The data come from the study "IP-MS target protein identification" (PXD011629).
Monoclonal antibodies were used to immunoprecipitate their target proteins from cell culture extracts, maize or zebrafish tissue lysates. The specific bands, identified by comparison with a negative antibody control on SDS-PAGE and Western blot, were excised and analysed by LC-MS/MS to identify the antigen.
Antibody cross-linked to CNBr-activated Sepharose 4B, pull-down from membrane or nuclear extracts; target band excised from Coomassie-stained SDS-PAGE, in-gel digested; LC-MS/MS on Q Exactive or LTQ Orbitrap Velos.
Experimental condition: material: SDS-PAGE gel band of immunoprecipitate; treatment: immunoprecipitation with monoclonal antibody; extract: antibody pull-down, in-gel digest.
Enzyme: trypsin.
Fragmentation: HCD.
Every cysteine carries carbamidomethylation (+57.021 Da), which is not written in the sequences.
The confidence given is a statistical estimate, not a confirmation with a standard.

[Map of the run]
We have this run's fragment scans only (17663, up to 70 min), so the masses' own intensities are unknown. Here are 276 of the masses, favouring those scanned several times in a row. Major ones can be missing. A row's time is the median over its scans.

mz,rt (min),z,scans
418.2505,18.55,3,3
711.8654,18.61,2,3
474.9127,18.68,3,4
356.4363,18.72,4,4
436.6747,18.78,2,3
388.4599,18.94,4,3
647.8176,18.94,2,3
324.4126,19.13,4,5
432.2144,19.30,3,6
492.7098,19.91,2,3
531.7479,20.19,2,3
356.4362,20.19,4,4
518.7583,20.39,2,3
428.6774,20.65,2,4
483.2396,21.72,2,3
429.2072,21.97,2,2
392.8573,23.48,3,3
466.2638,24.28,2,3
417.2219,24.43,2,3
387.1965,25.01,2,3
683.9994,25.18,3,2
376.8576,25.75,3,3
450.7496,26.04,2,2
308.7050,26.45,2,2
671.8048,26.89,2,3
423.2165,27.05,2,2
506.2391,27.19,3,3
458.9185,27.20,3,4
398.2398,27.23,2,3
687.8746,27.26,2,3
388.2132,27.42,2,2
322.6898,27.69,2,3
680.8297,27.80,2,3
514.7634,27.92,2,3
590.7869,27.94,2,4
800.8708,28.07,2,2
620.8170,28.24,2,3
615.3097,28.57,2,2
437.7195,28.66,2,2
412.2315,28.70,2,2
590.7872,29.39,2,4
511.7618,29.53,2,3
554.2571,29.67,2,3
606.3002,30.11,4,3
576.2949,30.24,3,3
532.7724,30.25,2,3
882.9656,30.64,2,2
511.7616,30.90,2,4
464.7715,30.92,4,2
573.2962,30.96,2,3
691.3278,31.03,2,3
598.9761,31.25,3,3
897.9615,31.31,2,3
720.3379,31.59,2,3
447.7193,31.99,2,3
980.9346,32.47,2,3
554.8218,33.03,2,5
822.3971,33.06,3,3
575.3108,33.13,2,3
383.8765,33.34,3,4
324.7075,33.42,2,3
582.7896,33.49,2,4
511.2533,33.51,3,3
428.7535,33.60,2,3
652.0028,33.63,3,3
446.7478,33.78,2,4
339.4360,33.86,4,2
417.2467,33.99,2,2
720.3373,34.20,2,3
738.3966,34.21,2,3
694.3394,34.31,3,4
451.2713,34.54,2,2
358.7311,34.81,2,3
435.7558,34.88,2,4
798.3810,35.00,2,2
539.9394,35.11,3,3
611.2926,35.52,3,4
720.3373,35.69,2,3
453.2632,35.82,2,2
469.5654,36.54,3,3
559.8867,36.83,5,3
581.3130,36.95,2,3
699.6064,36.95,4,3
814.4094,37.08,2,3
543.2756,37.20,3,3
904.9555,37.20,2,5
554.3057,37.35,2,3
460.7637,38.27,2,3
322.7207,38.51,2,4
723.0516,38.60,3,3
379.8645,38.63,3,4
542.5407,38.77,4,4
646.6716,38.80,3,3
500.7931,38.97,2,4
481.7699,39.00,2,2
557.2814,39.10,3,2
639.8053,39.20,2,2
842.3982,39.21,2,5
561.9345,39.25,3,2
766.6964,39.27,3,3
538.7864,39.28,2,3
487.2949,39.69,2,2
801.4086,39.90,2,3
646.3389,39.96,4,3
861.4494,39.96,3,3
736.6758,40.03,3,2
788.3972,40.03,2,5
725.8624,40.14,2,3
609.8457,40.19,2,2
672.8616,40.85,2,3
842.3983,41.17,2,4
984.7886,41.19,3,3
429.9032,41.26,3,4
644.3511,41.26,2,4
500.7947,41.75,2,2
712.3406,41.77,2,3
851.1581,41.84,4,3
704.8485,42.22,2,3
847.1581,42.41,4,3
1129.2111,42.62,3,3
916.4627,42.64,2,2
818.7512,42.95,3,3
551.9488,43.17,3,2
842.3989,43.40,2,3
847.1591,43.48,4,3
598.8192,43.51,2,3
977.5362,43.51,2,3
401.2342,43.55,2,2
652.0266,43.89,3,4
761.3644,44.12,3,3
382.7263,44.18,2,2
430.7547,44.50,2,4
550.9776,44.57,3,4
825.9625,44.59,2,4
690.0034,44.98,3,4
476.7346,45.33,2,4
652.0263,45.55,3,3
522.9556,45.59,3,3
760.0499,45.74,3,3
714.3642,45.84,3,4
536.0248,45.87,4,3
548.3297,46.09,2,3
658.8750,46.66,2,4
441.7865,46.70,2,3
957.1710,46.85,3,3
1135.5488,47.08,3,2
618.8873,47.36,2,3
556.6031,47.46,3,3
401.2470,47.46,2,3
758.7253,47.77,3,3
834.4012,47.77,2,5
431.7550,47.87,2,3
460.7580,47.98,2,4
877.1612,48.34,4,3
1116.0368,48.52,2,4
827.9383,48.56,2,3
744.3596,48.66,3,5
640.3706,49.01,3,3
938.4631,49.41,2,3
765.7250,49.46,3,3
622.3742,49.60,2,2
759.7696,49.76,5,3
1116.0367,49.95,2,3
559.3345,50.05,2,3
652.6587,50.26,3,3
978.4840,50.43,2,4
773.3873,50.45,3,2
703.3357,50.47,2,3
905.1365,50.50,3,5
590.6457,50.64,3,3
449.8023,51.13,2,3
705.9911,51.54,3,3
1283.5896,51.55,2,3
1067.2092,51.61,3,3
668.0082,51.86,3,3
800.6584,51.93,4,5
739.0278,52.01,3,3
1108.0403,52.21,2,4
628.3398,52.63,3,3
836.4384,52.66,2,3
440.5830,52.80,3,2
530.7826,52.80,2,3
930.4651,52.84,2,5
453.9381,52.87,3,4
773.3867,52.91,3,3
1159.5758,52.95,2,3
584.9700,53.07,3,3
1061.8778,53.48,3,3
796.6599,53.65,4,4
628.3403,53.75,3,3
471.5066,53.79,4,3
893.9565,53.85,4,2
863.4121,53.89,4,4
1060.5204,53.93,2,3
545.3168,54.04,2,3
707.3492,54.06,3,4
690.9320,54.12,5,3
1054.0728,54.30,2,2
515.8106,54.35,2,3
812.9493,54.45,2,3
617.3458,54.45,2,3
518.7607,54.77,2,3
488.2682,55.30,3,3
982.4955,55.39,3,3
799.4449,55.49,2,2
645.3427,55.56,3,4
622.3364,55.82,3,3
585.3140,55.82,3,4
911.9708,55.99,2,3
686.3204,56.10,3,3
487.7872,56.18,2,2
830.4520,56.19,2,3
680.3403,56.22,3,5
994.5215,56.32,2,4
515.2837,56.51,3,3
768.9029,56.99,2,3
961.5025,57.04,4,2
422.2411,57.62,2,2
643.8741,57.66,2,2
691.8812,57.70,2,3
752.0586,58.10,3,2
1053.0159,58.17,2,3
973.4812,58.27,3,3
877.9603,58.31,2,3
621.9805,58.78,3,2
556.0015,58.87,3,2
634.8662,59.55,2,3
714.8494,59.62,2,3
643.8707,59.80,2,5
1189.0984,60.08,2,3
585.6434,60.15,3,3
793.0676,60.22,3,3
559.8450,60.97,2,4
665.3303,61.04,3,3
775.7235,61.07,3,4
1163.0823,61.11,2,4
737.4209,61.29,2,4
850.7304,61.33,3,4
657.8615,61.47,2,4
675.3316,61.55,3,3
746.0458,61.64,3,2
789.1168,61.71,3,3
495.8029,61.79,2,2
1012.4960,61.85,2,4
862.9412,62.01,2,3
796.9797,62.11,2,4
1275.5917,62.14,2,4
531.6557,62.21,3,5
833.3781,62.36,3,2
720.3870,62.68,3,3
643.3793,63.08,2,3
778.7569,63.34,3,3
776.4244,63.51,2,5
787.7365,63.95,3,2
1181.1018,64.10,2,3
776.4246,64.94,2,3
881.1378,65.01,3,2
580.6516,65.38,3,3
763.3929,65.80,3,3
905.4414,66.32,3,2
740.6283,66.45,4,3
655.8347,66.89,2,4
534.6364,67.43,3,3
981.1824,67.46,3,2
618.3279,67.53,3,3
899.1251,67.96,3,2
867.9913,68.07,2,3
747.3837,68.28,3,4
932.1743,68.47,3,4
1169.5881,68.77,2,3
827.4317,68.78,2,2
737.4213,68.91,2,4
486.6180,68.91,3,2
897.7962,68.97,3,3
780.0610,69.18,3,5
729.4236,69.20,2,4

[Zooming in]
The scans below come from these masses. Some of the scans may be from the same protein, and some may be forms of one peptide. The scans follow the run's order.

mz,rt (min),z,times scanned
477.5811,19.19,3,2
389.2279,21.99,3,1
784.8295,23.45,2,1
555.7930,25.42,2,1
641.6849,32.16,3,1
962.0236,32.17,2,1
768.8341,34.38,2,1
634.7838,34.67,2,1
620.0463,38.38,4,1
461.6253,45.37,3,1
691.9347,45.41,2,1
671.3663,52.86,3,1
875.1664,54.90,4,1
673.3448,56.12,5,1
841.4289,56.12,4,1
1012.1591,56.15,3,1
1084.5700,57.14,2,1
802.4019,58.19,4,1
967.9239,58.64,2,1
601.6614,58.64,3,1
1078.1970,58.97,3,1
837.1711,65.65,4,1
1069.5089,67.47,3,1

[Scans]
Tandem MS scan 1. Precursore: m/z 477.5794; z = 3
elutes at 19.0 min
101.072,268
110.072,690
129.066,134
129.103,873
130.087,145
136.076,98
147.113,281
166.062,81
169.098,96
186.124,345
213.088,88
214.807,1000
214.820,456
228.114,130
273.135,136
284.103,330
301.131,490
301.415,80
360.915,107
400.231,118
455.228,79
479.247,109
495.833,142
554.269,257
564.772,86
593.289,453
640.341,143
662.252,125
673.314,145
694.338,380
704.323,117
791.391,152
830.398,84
Candidates:
  GAGKPATGPTNSSSAK	90%
Annotation:
101.072	a_2
129.066	b_2
129.103	y_1-H2O
130.087	y_1-NH3
147.113	y_1
479.247	y_5
593.289	y_6
640.341	b_8
694.338	y_7
791.391	y_8
830.398	y_9-H2O

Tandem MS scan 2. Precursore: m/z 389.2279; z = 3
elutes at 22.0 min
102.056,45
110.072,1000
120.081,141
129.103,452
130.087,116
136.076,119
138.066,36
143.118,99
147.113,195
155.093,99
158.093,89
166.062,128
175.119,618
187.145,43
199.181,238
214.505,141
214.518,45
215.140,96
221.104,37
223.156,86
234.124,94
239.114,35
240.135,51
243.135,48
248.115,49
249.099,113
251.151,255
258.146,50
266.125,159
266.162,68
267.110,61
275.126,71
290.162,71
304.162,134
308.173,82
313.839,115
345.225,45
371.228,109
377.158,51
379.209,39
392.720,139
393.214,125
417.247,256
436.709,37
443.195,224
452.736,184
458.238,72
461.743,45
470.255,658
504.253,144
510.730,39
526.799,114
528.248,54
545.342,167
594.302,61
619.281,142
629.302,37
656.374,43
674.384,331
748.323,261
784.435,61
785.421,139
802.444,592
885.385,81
Candidates:
  LLHQEKLER	99%
Annotation:
102.056	E immonium
110.072	H immonium
158.093	y_1-NH3
175.119	y_1
199.181	a_2
215.140	internal-LE-CO
223.156	internal-LH-CO
240.135	internal-EK-H2O
243.135	internal-LE
251.151	internal-LH
258.146	internal-EK
266.125	internal-HQ
304.162	y_2
313.839	y_7 3+
371.228	internal-EKL
379.209	internal-LHQ
392.720	y_6-H2O 2+
393.214	y_6-NH3 2+
417.247	y_3
461.743	y_7-NH3 2+
470.255	y_7 2+
526.799	y_8 2+
545.342	y_4
656.374	y_5-H2O
674.384	y_5
784.435	y_6-H2O
785.421	y_6-NH3
802.444	y_6
Probably mixed in: LGIHEDSQNR (3+, m/z 390.19): y_4 504.253, y_5 619.281, y_6 748.323, y_7 885.385

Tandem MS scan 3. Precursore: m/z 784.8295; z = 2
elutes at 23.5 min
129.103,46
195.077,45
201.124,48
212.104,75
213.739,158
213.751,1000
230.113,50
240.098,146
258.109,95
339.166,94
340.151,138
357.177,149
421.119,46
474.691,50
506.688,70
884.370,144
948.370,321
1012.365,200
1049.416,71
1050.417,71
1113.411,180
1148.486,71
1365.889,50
Candidates:
  QEVVTPDNM[Oxidation]CM[Oxidation]GR	90%
Annotation:
230.113	a_2
240.098	b_2-H2O
258.109	b_2
339.166	b_3-H2O
340.151	b_3-NH3
357.177	b_3
474.691	y_8-CH4SO 2+
506.688	y_8 2+
948.370	y_8-CH4SO
1012.365	y_8
1049.416	y_9-CH4SO
1050.417	y_9-CH4SO 13C
1113.411	y_9
1148.486	y_10-CH4SO

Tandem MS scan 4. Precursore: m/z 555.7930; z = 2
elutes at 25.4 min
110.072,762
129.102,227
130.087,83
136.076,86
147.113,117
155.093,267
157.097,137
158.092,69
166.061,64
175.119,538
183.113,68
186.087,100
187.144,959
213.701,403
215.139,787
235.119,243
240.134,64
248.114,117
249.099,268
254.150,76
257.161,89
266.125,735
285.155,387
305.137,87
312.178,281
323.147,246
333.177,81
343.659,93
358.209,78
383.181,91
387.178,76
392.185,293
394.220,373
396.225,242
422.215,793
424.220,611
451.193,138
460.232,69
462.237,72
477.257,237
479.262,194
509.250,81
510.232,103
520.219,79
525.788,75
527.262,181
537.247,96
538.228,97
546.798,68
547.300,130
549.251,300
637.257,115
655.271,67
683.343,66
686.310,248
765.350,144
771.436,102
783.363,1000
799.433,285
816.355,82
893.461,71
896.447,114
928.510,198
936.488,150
Candidates:
  TLIPHTDGEK	99%
Annotation:
110.072	H immonium
129.102	y_1-H2O
130.087	y_1-NH3
147.113	y_1
187.144	a_2
215.139	b_2
235.119	internal-PH
266.125	y_5-H2O 2+
333.177	y_3
343.659	y_6 2+
383.181	y_7-H2O 2+
392.185	y_7 2+
451.193	internal-PHTD
549.251	y_5
637.257	internal-PHTDGE
686.310	y_6
765.350	y_7-H2O
783.363	y_7
896.447	y_8

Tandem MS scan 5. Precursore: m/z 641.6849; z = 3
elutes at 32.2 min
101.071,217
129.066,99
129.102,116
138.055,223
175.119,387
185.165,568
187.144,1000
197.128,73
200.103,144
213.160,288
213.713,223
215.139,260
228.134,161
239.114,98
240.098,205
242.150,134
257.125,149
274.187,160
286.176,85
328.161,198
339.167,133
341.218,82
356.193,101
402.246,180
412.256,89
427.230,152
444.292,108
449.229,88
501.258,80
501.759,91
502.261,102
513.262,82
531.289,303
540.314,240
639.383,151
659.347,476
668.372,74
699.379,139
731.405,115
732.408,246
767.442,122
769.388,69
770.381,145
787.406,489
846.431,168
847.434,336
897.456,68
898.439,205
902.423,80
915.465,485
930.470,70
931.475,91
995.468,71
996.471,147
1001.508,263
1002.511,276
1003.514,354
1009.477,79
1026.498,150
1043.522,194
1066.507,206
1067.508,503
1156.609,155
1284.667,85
Candidates:
  VIAQQVQLQQQQEQVR	99%
Annotation:
101.071	Q immonium
175.119	y_1
185.165	a_2
200.103	internal-AQ
213.160	b_2
228.134	internal-QV
242.150	internal-QL
257.125	internal-QQ
274.187	y_2
328.161	internal-AQQ
341.218	internal-VQL
356.193	internal-QQV
402.246	y_3
412.256	b_4
427.230	internal-AQQV
449.229	y_7-H2O 2+
513.262	y_8-H2O 2+
531.289	y_4
540.314	b_5
639.383	b_6
659.347	y_5
767.442	b_7
770.381	y_6-NH3
787.406	y_6
847.434	y_14-NH3 2+
897.456	y_7-H2O
898.439	y_7-NH3
915.465	y_7
1026.498	y_8-NH3
1043.522	y_8
1156.609	y_9
1284.667	y_10

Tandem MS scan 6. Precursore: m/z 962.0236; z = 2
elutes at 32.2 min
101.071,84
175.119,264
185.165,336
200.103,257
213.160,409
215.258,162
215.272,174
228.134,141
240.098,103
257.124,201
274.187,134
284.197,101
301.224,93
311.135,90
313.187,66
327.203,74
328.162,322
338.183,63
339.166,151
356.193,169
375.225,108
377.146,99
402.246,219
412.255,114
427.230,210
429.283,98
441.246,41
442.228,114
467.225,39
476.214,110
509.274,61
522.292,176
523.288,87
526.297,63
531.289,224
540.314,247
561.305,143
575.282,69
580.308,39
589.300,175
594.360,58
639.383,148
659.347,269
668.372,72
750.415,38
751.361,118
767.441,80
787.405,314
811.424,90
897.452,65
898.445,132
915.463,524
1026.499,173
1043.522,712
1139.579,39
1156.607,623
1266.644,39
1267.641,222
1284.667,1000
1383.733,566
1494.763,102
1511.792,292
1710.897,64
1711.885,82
The same neutral mass as scan 5, in a different charge state and at about the same time. The peaks in common include scan 5's y_3, y_4, y_5, y_6, y_7, y_8, y_9 and y_10.
Candidates:
  VIAQQVQLQQQQEQVR	99%
Annotation:
101.071	Q immonium
175.119	y_1
185.165	a_2
200.103	internal-AQ
213.160	b_2
228.134	internal-QV
257.124	internal-QQ
274.187	y_2
284.197	b_3
313.187	internal-IAQ
328.162	internal-AQQ
356.193	internal-QQV
402.246	y_3
412.255	b_4
427.230	internal-AQQV
441.246	internal-IAQQ
523.288	b_5-NH3
531.289	y_4
540.314	b_5
639.383	b_6
659.347	y_5
750.415	b_7-NH3
767.441	b_7
787.405	y_6
811.424	y_13-H2O 2+
897.452	y_7-H2O
898.445	y_7-NH3
915.463	y_7
1026.499	y_8-NH3
1043.522	y_8
1139.579	y_9-NH3
1156.607	y_9
1266.644	y_10-H2O
1267.641	y_10-NH3
1284.667	y_10
1383.733	y_11
1494.763	y_12-NH3
1511.792	y_12
1710.897	y_14

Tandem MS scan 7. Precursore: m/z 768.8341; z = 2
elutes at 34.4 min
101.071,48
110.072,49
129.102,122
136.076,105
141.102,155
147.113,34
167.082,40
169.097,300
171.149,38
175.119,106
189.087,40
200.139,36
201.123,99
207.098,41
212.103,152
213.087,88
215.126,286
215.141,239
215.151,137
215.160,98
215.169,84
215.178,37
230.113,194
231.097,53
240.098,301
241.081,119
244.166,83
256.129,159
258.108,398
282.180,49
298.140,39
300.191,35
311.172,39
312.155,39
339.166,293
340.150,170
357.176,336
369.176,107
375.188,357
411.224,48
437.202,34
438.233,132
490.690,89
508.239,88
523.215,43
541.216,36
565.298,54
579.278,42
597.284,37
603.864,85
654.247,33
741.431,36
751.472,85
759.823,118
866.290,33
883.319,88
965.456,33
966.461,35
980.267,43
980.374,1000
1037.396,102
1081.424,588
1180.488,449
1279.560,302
Compared with scan 3, the neutral mass is about 31.99 Da lighter. Recurring here: that scan's b_2 and b_3. Moved by the same mass, divided by the ion's charge: scan 3's y_8 to 980.374, y_8 2+ to 490.690, y_9 to 1081.424.
Candidates:
  QEVVTPDNMCMGR	99%
Annotation:
101.071	a_1
175.119	y_1
201.123	internal-VT
213.087	internal-PD
230.113	a_2
240.098	b_2-H2O
241.081	b_2-NH3
258.108	b_2
282.180	internal-VVT-H2O
300.191	internal-VVT
339.166	b_3-H2O
340.150	b_3-NH3
357.176	b_3
438.233	b_4-H2O
490.690	y_8 2+
523.215	y_4
541.216	y_9 2+
654.247	y_5
759.823	parent-H2O 2+
866.290	y_7-NH3
883.319	y_7
980.374	y_8
1081.424	y_9
1180.488	y_10
1279.560	y_11

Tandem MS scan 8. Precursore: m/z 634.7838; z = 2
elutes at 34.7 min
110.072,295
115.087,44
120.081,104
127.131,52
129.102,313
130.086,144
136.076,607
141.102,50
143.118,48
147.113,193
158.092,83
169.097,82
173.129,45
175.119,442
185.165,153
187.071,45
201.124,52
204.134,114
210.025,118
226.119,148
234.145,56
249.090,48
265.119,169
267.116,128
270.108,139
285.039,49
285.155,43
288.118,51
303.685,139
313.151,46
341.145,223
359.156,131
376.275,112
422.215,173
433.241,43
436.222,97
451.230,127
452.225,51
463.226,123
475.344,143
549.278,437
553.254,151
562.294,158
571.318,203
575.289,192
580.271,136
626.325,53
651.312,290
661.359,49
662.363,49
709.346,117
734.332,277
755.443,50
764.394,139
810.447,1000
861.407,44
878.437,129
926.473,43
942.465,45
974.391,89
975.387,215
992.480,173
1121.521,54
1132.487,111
Candidates:
  M[Oxidation]ENNLAEFER	99%
Annotation:
120.081	F immonium
158.092	y_1-NH3
175.119	y_1
249.090	a_2
451.230	y_3
580.271	y_4
651.312	y_5
764.394	y_6
861.407	y_7-NH3
878.437	y_7
992.480	y_8
1121.521	y_9

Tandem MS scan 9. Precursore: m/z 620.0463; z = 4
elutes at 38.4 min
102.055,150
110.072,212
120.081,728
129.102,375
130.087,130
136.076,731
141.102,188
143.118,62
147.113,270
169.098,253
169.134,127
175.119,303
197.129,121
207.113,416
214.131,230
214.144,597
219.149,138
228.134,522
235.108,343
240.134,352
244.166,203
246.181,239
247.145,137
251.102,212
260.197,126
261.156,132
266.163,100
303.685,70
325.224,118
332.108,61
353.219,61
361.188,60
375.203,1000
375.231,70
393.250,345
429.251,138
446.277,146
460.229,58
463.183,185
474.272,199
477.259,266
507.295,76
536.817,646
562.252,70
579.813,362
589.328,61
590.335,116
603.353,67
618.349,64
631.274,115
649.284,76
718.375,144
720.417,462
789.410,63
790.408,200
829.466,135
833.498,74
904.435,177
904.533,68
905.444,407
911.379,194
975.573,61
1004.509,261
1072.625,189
Candidates:
  VPSYDSFDSEDYPAALPNHKPK	99%
Annotation:
102.055	E immonium
110.072	H immonium
120.081	F immonium
129.102	y_1-H2O
130.087	y_1-NH3
136.076	Y immonium
147.113	y_1
169.134	a_2
197.129	b_2
240.134	internal-PAA
244.166	y_2
332.108	internal-DSE
353.219	internal-PAAL
463.183	internal-PSYD
477.259	internal-PNHK
536.817	y_10 2+
562.252	b_5
618.349	y_11 2+
631.274	b_6-H2O
649.284	b_6
720.417	y_6
833.498	y_7
904.533	y_8
911.379	b_8
975.573	y_9
1072.625	y_10

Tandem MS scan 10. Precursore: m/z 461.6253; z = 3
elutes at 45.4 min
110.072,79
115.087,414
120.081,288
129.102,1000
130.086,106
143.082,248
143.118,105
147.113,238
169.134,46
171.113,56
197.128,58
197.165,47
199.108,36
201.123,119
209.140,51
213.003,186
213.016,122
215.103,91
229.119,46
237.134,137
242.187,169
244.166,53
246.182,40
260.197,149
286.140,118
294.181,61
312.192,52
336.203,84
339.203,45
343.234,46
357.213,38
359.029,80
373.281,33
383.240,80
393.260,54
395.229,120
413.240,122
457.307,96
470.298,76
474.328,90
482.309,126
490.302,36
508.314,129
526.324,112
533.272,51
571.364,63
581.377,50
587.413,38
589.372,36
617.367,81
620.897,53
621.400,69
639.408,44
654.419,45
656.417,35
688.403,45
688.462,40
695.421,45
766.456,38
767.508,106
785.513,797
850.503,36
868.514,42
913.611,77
Candidates:
  AAVDLKPTLTIIK	99%
Annotation:
115.087	a_2
129.102	y_1-H2O
130.086	y_1-NH3
143.082	b_2
147.113	y_1
260.197	y_2
286.140	internal-AVD
294.181	internal-PTL-H2O
312.192	internal-PTL
339.203	b_7-H2O 2+
373.281	y_3
393.260	y_7 2+
413.240	internal-PTLT
457.307	y_8 2+
474.328	y_4
526.324	internal-PTLTI
571.364	y_10 2+
587.413	y_5
620.897	y_11 2+
621.400	y_11 2+ 13C
639.408	internal-PTLTII
656.417	y_12 2+
688.462	y_6
767.508	y_7-H2O
785.513	y_7
913.611	y_8
Probably mixed in: KLDLFANVVHVK (3+, m/z 461.61): b_2 242.187, y_2 246.182, b_3 357.213, y_3 383.240, b_4 470.298, y_4 482.309, y_5 581.377, b_5 617.367, b_6 688.403, y_6 695.421, y_7 766.456

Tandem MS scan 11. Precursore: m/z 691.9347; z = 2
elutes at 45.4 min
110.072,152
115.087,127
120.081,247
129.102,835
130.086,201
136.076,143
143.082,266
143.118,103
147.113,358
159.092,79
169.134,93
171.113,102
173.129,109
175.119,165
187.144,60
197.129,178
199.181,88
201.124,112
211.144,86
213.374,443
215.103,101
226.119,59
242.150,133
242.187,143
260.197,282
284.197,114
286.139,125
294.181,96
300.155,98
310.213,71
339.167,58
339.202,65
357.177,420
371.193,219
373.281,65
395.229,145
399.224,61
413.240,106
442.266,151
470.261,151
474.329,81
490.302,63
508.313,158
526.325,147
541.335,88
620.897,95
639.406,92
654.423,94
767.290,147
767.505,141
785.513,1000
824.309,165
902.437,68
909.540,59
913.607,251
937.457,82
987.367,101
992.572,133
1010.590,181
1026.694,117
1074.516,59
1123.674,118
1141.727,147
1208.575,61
The same neutral mass as scan 10, at another charge and at about the same time. Recurring here: scan 10's b_2, y_1, y_2, y_3, y_4, y_7, y_8 and y_11 2+.
Candidates:
  AAVDLKPTLTIIK	99%
Annotation:
115.087	a_2
129.102	y_1-H2O
130.086	y_1-NH3
143.082	b_2
143.118	internal-AV-CO
147.113	y_1
171.113	internal-AV
215.103	internal-VD
242.150	b_3
242.187	y_2-H2O
260.197	y_2
286.139	internal-AVD
339.167	b_4-H2O
339.202	b_7-H2O 2+
357.177	b_4
373.281	y_3
399.224	internal-AVDL
413.240	internal-PTLT
442.266	a_5
470.261	b_5
474.329	y_4
526.325	internal-PTLTI
620.897	y_11 2+
639.406	internal-PTLTII
767.505	y_7-H2O
785.513	y_7
909.540	b_9
913.607	y_8
992.572	b_10-H2O
1010.590	b_10
1026.694	y_9
1123.674	b_11
1141.727	y_10

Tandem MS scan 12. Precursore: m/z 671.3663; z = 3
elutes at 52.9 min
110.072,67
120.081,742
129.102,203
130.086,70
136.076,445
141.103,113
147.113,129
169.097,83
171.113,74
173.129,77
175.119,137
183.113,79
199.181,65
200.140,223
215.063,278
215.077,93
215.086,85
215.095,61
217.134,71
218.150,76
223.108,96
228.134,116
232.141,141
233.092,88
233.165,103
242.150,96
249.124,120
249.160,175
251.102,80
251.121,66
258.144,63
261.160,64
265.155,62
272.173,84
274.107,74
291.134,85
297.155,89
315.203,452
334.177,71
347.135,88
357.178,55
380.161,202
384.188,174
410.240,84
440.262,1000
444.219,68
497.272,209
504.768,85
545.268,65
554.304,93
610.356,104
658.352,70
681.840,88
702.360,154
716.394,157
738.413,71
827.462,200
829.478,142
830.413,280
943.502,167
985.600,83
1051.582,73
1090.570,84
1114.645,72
Candidates:
  TLLLCGYPNVGKSSFINK via the M+1 peak	20%
  GEVKDDLIRNSQPVLSNK	15%
More than one peptide fits the precursor and some of the fragments.
Annotation for the first candidate:
120.081	F immonium
129.102	y_1-H2O
130.086	y_1-NH3
136.076	Y immonium
147.113	y_1
261.160	y_2
658.352	b_6
702.360	b_13 2+

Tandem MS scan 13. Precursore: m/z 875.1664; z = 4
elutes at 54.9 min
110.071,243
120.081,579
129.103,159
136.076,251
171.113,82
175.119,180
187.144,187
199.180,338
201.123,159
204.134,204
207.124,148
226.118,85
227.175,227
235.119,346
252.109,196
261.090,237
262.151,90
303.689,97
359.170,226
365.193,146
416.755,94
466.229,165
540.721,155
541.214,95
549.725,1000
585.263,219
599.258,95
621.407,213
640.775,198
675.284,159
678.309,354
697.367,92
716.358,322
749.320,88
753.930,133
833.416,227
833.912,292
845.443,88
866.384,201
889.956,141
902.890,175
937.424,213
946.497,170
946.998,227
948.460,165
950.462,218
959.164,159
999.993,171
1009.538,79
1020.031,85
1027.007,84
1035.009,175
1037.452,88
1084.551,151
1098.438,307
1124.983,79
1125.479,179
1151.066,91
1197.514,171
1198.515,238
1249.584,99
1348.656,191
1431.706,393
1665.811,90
Candidates: unidentified

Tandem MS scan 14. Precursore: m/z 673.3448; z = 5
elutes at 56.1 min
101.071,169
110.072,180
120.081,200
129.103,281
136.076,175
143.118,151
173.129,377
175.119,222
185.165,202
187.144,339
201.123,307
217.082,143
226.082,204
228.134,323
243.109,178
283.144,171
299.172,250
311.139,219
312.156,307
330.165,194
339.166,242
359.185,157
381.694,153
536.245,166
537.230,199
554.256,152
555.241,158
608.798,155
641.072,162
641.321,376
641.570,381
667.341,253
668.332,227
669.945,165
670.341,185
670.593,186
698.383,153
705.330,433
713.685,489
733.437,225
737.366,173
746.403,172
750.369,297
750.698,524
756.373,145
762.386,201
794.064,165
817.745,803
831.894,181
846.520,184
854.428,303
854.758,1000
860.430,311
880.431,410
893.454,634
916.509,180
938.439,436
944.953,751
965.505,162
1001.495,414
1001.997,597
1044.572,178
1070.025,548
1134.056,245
Candidates:
  QNLDTIVQAIQHIEGTQEKQELEEEQRR	99%
Annotation:
101.071	a_1
110.072	H immonium
175.119	y_1
217.082	internal-DT
226.082	b_2-NH3
228.134	internal-NL
243.109	b_2
299.172	internal-VQA
312.156	internal-LDT-H2O
330.165	internal-LDT
339.166	b_3-NH3
359.185	y_5 2+
554.256	b_5-H2O
555.241	b_5-NH3
608.798	y_9 2+
667.341	b_6-H2O
669.945	parent-NH3 5+
713.685	y_17 3+
737.366	y_11 2+
756.373	y_18 3+
794.064	y_19 3+
817.745	y_20 3+
860.430	y_21 3+
880.431	y_14 2+
893.454	y_22 3+
944.953	y_15 2+
965.505	b_9-H2O
1001.495	y_16 2+
1001.997	y_16 2+ 13C
1070.025	y_17 2+
1134.056	y_18 2+

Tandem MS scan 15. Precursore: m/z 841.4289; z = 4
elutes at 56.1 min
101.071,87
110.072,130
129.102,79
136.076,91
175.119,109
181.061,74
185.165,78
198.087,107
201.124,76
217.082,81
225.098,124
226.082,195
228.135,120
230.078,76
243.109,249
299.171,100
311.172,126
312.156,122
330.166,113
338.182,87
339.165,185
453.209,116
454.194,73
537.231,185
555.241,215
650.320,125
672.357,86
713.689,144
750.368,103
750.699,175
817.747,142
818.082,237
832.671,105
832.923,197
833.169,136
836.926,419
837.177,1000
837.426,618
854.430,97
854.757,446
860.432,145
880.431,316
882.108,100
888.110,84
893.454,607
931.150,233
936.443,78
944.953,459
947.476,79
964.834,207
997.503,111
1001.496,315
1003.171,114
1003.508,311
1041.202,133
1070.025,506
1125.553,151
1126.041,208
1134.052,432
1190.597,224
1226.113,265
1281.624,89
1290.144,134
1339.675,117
Same neutral mass as scan 14, at another charge and at about the same time. Recurring here: that scan's y_15 2+, y_16 2+, y_17 2+, y_17 3+, y_18 2+, y_20 3+, y_21 3+ and y_22 3+.
Candidates:
  QNLDTIVQAIQHIEGTQEKQELEEEQRR	99%
Annotation:
101.071	a_1
110.072	H immonium
175.119	y_1
217.082	internal-DT
225.098	b_2-H2O
226.082	b_2-NH3
228.135	internal-NL
243.109	b_2
299.171	internal-VQA
312.156	internal-LDT-H2O
330.166	internal-LDT
338.182	b_3-H2O
339.165	b_3-NH3
453.209	b_4-H2O
454.194	b_4-NH3
555.241	b_5-NH3
672.357	b_12-H2O 2+
713.689	y_17 3+
817.747	y_20 3+
818.082	y_20 3+ 13C
836.926	parent-H2O 4+
837.177	parent-NH3 4+
837.426	parent-NH3 4+ 13C
860.432	y_21 3+
880.431	y_14 2+
893.454	y_22 3+
931.150	y_23 3+
936.443	y_15-NH3 2+
944.953	y_15 2+
964.834	y_24 3+
1001.496	y_16 2+
1003.171	y_25 3+
1003.508	y_25 3+ 13C
1070.025	y_17 2+
1134.052	y_18 2+
1190.597	y_19 2+
1226.113	y_20 2+
1281.624	y_21-NH3 2+
1290.144	y_21 2+
1339.675	y_22 2+

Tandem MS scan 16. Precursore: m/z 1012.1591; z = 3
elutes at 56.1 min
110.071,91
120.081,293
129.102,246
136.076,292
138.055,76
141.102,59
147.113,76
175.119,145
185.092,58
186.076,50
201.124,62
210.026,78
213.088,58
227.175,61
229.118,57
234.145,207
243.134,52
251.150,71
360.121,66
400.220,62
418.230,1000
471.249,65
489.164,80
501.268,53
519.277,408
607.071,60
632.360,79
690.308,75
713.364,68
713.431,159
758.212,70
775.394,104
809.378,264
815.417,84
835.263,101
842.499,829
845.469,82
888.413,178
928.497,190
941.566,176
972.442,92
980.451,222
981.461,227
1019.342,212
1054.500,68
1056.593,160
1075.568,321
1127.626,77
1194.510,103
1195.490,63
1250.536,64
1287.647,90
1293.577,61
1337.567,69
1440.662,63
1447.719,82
Candidates:
  TEKVDLELFPSPDM[Oxidation]ECADVPLLTPSSK	99%
Annotation:
120.081	F immonium
129.102	y_1-H2O
147.113	y_1
185.092	internal-PS
201.124	internal-DL-CO
213.088	b_2-H2O
227.175	internal-LL
229.118	internal-DL
234.145	y_2
243.134	internal-LE
360.121	internal-PDM[Oxidation]
400.220	y_4-H2O
418.230	y_4
471.249	internal-DLEL
489.164	internal-PDM[Oxidation]E
501.268	y_5-H2O
519.277	y_5
632.360	y_6
815.417	b_7
842.499	y_8
888.413	y_16 2+
928.497	b_8
941.566	y_9
980.451	y_18 2+
1056.593	y_10
1075.568	b_9
1127.626	y_11

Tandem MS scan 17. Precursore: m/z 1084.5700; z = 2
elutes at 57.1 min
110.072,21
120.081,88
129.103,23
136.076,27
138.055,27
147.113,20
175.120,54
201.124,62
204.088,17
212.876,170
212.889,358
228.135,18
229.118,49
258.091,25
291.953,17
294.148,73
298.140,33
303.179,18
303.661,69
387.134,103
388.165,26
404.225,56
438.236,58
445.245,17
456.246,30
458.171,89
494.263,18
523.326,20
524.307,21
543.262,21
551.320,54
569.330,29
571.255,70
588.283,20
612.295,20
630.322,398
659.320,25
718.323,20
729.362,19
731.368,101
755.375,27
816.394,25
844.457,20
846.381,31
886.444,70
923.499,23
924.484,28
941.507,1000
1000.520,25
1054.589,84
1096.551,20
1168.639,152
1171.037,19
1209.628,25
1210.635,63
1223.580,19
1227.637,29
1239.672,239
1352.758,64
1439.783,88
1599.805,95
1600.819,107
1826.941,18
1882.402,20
Candidates:
  EVIGGLCSLANIPLTPETQR	99%
Annotation:
175.120	y_1
201.124	a_2
228.135	internal-NI
229.118	b_2
303.179	y_2
388.165	internal-GGLC
404.225	y_3
438.236	b_5-H2O
456.246	b_5
551.320	b_6-H2O
569.330	b_6
630.322	y_5
729.362	b_7
731.368	y_6
816.394	b_8
844.457	y_7
923.499	y_8-H2O
924.484	y_8-NH3
941.507	y_8
1000.520	b_10
1054.589	y_9
1096.551	b_11-H2O
1168.639	y_10
1209.628	b_12-H2O
1227.637	b_12
1239.672	y_11
1352.758	y_12
1439.783	y_13
1599.805	y_14
1600.819	y_14 13C
1826.941	y_17

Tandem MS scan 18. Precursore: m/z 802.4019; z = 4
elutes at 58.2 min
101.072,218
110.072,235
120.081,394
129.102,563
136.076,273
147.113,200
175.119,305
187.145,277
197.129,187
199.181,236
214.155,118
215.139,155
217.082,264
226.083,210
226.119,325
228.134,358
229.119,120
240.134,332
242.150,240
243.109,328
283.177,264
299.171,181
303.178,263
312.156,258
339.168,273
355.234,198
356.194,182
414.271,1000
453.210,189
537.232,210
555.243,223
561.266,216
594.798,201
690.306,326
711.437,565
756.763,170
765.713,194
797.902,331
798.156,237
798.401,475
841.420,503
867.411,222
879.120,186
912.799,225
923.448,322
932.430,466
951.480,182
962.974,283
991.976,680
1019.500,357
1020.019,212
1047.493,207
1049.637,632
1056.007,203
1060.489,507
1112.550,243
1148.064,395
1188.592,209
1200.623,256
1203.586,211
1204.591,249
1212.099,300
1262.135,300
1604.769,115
Compared with scan 15, this peptide measures about 156.11 Da lighter. Shared peaks include scan 15's b_2 and y_1. Shifted by that mass, divided by the ion's charge: that scan's y_16 2+ to 923.448 (y_15 2+ here), y_17 2+ to 991.976 (y_16 2+ here), y_18 2+ to 1056.007 (y_17 2+ here), y_19 2+ to 1112.550 (y_18 2+ here), y_20 2+ to 1148.064 (y_19 2+ here).
Candidates:
  QNLDTIVQAIQHIEGTQEKQELEEEQR	99%
Annotation:
101.072	a_1
110.072	H immonium
175.119	y_1
187.145	internal-TI-CO
197.129	internal-TI-H2O
215.139	internal-TI
217.082	internal-DT
226.083	b_2-NH3
228.134	internal-NL
229.119	internal-LD
243.109	b_2
299.171	internal-VQA
303.178	y_2
339.168	b_3-NH3
356.194	b_3
453.210	b_4-H2O
555.243	b_5-NH3
561.266	y_4
594.798	y_9 2+
690.306	y_5
765.713	y_19 3+
797.902	parent-H2O 4+
798.156	parent-NH3 4+
798.401	parent-NH3 4+ 13C
841.420	y_21 3+
879.120	y_22 3+
912.799	y_23 3+
923.448	y_15 2+
932.430	y_7
991.976	y_16 2+
1047.493	y_17-NH3 2+
1056.007	y_17 2+
1060.489	y_8
1112.550	y_18 2+
1148.064	y_19 2+
1188.592	y_9
1203.586	y_20-NH3 2+
1212.099	y_20 2+
Probably mixed in: QILLGPNTGLSGGM[Oxidation]PGALPSLPGKI (3+, m/z 802.11): b_2 242.150, b_3 355.234, y_4 414.271, y_7 711.437, y_11 1049.637

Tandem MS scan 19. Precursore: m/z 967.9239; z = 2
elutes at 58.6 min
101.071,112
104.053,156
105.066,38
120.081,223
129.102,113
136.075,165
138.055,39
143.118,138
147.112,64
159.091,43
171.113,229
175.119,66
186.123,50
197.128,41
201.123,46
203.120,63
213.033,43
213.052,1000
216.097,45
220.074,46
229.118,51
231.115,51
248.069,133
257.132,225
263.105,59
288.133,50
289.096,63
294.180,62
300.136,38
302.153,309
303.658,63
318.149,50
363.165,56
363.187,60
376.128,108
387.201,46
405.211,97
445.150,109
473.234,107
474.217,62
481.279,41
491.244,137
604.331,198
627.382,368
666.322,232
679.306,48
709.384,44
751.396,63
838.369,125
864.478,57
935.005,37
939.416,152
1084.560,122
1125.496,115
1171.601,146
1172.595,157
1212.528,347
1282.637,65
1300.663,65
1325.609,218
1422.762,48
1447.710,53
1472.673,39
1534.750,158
Candidates:
  SCQSFISWTGDGWEFK	99%
Annotation:
101.071	Q immonium
120.081	F immonium
129.102	y_1-H2O
147.112	y_1
159.091	W immonium
220.074	a_2
248.069	b_2
294.180	y_2
363.165	internal-QSF
376.128	b_3
387.201	internal-ISW
405.211	y_3-H2O
445.150	b_4-H2O
666.322	y_5
838.369	y_7
939.416	y_8
1125.496	y_9
1212.528	y_10
1325.609	y_11
1472.673	y_12

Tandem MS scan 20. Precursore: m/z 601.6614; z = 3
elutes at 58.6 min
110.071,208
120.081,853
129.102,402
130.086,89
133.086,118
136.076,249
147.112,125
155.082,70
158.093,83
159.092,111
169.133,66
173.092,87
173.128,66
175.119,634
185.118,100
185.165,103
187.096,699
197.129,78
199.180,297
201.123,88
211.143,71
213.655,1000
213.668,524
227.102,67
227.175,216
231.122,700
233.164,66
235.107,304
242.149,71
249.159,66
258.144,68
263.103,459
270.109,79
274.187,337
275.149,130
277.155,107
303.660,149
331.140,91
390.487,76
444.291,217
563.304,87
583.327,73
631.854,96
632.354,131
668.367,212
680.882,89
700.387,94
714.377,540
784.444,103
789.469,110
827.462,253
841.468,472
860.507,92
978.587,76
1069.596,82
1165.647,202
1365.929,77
Candidates:
  WGSLPPPGGLGGPWVAVR	90%
Annotation:
158.093	y_1-NH3
159.092	W immonium
175.119	y_1
274.187	y_2
331.140	b_3
444.291	y_4
583.327	y_12 2+
631.854	y_13 2+
632.354	y_13 2+ 13C
784.444	y_7
841.468	y_8
1165.647	y_12

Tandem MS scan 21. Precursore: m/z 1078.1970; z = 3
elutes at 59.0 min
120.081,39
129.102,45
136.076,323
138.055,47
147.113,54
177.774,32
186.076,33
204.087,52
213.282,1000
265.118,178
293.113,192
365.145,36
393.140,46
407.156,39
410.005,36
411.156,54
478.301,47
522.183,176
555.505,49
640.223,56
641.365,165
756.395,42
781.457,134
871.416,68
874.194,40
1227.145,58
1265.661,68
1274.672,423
Candidates:
  YENDYPSVILRDPLQTDTLQN[Deamidated]DYFAIK	85%
Annotation:
120.081	F immonium
129.102	y_1-H2O
136.076	Y immonium
147.113	y_1
265.118	a_2
293.113	b_2
393.140	internal-NDY
407.156	b_3
478.301	y_4
522.183	b_4
641.365	y_5
756.395	y_6
871.416	y_7
1265.661	y_22-H2O 2+
1274.672	y_22 2+

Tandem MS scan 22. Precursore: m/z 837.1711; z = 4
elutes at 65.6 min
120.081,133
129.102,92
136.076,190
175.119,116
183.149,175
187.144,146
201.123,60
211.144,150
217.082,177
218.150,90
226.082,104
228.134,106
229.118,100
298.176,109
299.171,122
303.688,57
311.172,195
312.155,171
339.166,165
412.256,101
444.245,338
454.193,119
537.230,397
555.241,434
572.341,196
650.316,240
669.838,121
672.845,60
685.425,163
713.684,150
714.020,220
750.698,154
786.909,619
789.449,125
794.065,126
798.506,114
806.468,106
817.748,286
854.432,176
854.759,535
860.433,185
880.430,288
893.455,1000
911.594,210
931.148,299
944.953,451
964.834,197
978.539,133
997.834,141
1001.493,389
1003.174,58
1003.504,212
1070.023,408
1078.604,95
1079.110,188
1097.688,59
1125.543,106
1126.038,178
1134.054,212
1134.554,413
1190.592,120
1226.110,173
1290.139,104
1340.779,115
Relative to scan 15, this peptide measures about 17.03 Da lighter. Shared peaks include scan 15's y_20 2+, y_20 3+, y_21 2+, y_21 3+, y_22 3+, y_23 3+, y_24 3+ and y_25 3+. Shifted by that mass: scan 15's b_2 to 226.082.
Candidates:
  [Gln->pyro-Glu]-QNLDTIVQAIQHIEGTQEKQELEEEQRR	99%
Annotation:
175.119	y_1
201.123	internal-LD-CO
217.082	internal-DT
226.082	b_2
228.134	internal-NL
229.118	internal-LD
299.171	internal-VQA
311.172	a_3
339.166	b_3
412.256	internal-IVQA
454.193	b_4
537.230	b_5-H2O
555.241	b_5
650.316	b_6-H2O
672.845	b_12 2+
713.684	y_17 3+
714.020	y_17 3+ 13C
794.065	y_19 3+
817.748	y_20 3+
860.433	y_21 3+
880.430	y_14 2+
893.455	y_22 3+
931.148	y_23 3+
944.953	y_15 2+
964.834	y_24 3+
1001.493	b_18 2+
1003.174	y_25 3+
1070.023	y_17 2+
1125.543	y_18-NH3 2+
1126.038	y_18-NH3 2+ 13C
1134.054	y_18 2+
1134.554	y_18 2+ 13C
1190.592	y_19 2+
1226.110	y_20 2+
1290.139	y_21 2+

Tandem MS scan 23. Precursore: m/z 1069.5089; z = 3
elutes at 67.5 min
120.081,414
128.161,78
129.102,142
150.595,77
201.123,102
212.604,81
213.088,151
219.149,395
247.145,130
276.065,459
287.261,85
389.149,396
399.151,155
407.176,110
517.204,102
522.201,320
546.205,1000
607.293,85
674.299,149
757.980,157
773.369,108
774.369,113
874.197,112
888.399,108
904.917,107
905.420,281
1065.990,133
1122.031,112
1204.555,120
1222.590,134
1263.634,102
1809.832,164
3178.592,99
Candidates:
  FVCDLQSLLGYTPEELHAMLDVKPDADE via the M+1 peak	90%
Annotation:
120.081	F immonium
201.123	internal-SL
213.088	internal-PD
219.149	a_2
247.145	b_2
276.065	internal-CD
389.149	internal-CDL
399.151	internal-PDAD
407.176	b_3
517.204	internal-CDLQ
522.201	b_4
546.205	y_5
674.299	y_6
773.369	y_7
774.369	y_7 13C
888.399	y_8
904.917	y_16 2+
905.420	y_16 2+ 13C
1122.031	y_20 2+

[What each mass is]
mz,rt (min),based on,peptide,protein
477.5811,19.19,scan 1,GAGKPATGPTNSSSAK,HAUS8
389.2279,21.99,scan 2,LLHQEKLER,TFAP4
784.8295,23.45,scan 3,QEVVTPDNM[Oxidation]CM[Oxidation]GR,ETS1
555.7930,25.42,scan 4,TLIPHTDGEK,TFAP4
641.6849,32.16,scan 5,VIAQQVQLQQQQEQVR,TFAP4
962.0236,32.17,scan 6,VIAQQVQLQQQQEQVR,TFAP4
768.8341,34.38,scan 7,QEVVTPDNMCMGR,ETS1
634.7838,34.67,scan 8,M[Oxidation]ENNLAEFER,HAUS8
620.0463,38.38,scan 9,VPSYDSFDSEDYPAALPNHKPK,ETS1
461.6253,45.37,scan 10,AAVDLKPTLTIIK,ETS1
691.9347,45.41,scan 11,AAVDLKPTLTIIK,ETS1
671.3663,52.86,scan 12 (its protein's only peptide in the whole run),TLLLCGYPNVGKSSFINK via the M+1 peak (only a guess),"GTPBP4, if the peptide is right (rests on one peptide)"
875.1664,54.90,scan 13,unknown,-
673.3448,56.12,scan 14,QNLDTIVQAIQHIEGTQEKQELEEEQRR,TFAP4
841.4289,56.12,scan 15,QNLDTIVQAIQHIEGTQEKQELEEEQRR,TFAP4
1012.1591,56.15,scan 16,TEKVDLELFPSPDM[Oxidation]ECADVPLLTPSSK,ETS1
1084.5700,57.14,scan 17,EVIGGLCSLANIPLTPETQR,TFAP4
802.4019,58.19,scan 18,QNLDTIVQAIQHIEGTQEKQELEEEQR,TFAP4
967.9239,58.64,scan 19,SCQSFISWTGDGWEFK,ETS1 (or a close relative)
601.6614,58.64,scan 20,WGSLPPPGGLGGPWVAVR,NAT14
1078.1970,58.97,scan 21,YENDYPSVILRDPLQTDTLQN[Deamidated]DYFAIK,ETS1
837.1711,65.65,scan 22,[Gln->pyro-Glu]-QNLDTIVQAIQHIEGTQEKQELEEEQRR,TFAP4
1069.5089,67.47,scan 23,FVCDLQSLLGYTPEELHAMLDVKPDADE via the M+1 peak,ETS1

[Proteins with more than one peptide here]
- Scans 1 and 8: 2 peptides of HAUS augmin-like complex subunit 8 (HAUS8, Q9BT25, Homo sapiens). These scans cover residues 8-23 and 163-172 of its 410 residues.
- Scans 2, 4, 5, 6, 14, 15, 17, 18 and 22: 6 peptides of Transcription factor AP-4 (TFAP4, Q01664, Homo sapiens). These scans cover residues 23-42, 73-82, 190-214 and 267-294 of its 338 residues.
- Scans 3, 7, 9, 10, 11, 16, 19, 21 and 23: 7 peptides of Protein C-ets-1 (ETS1, P14921, Homo sapiens). These scans cover residues 3-42, 201-240, 280-301, 349-364 and 414-441 of its 441 residues. 1 of the peptides could also come from a close relative.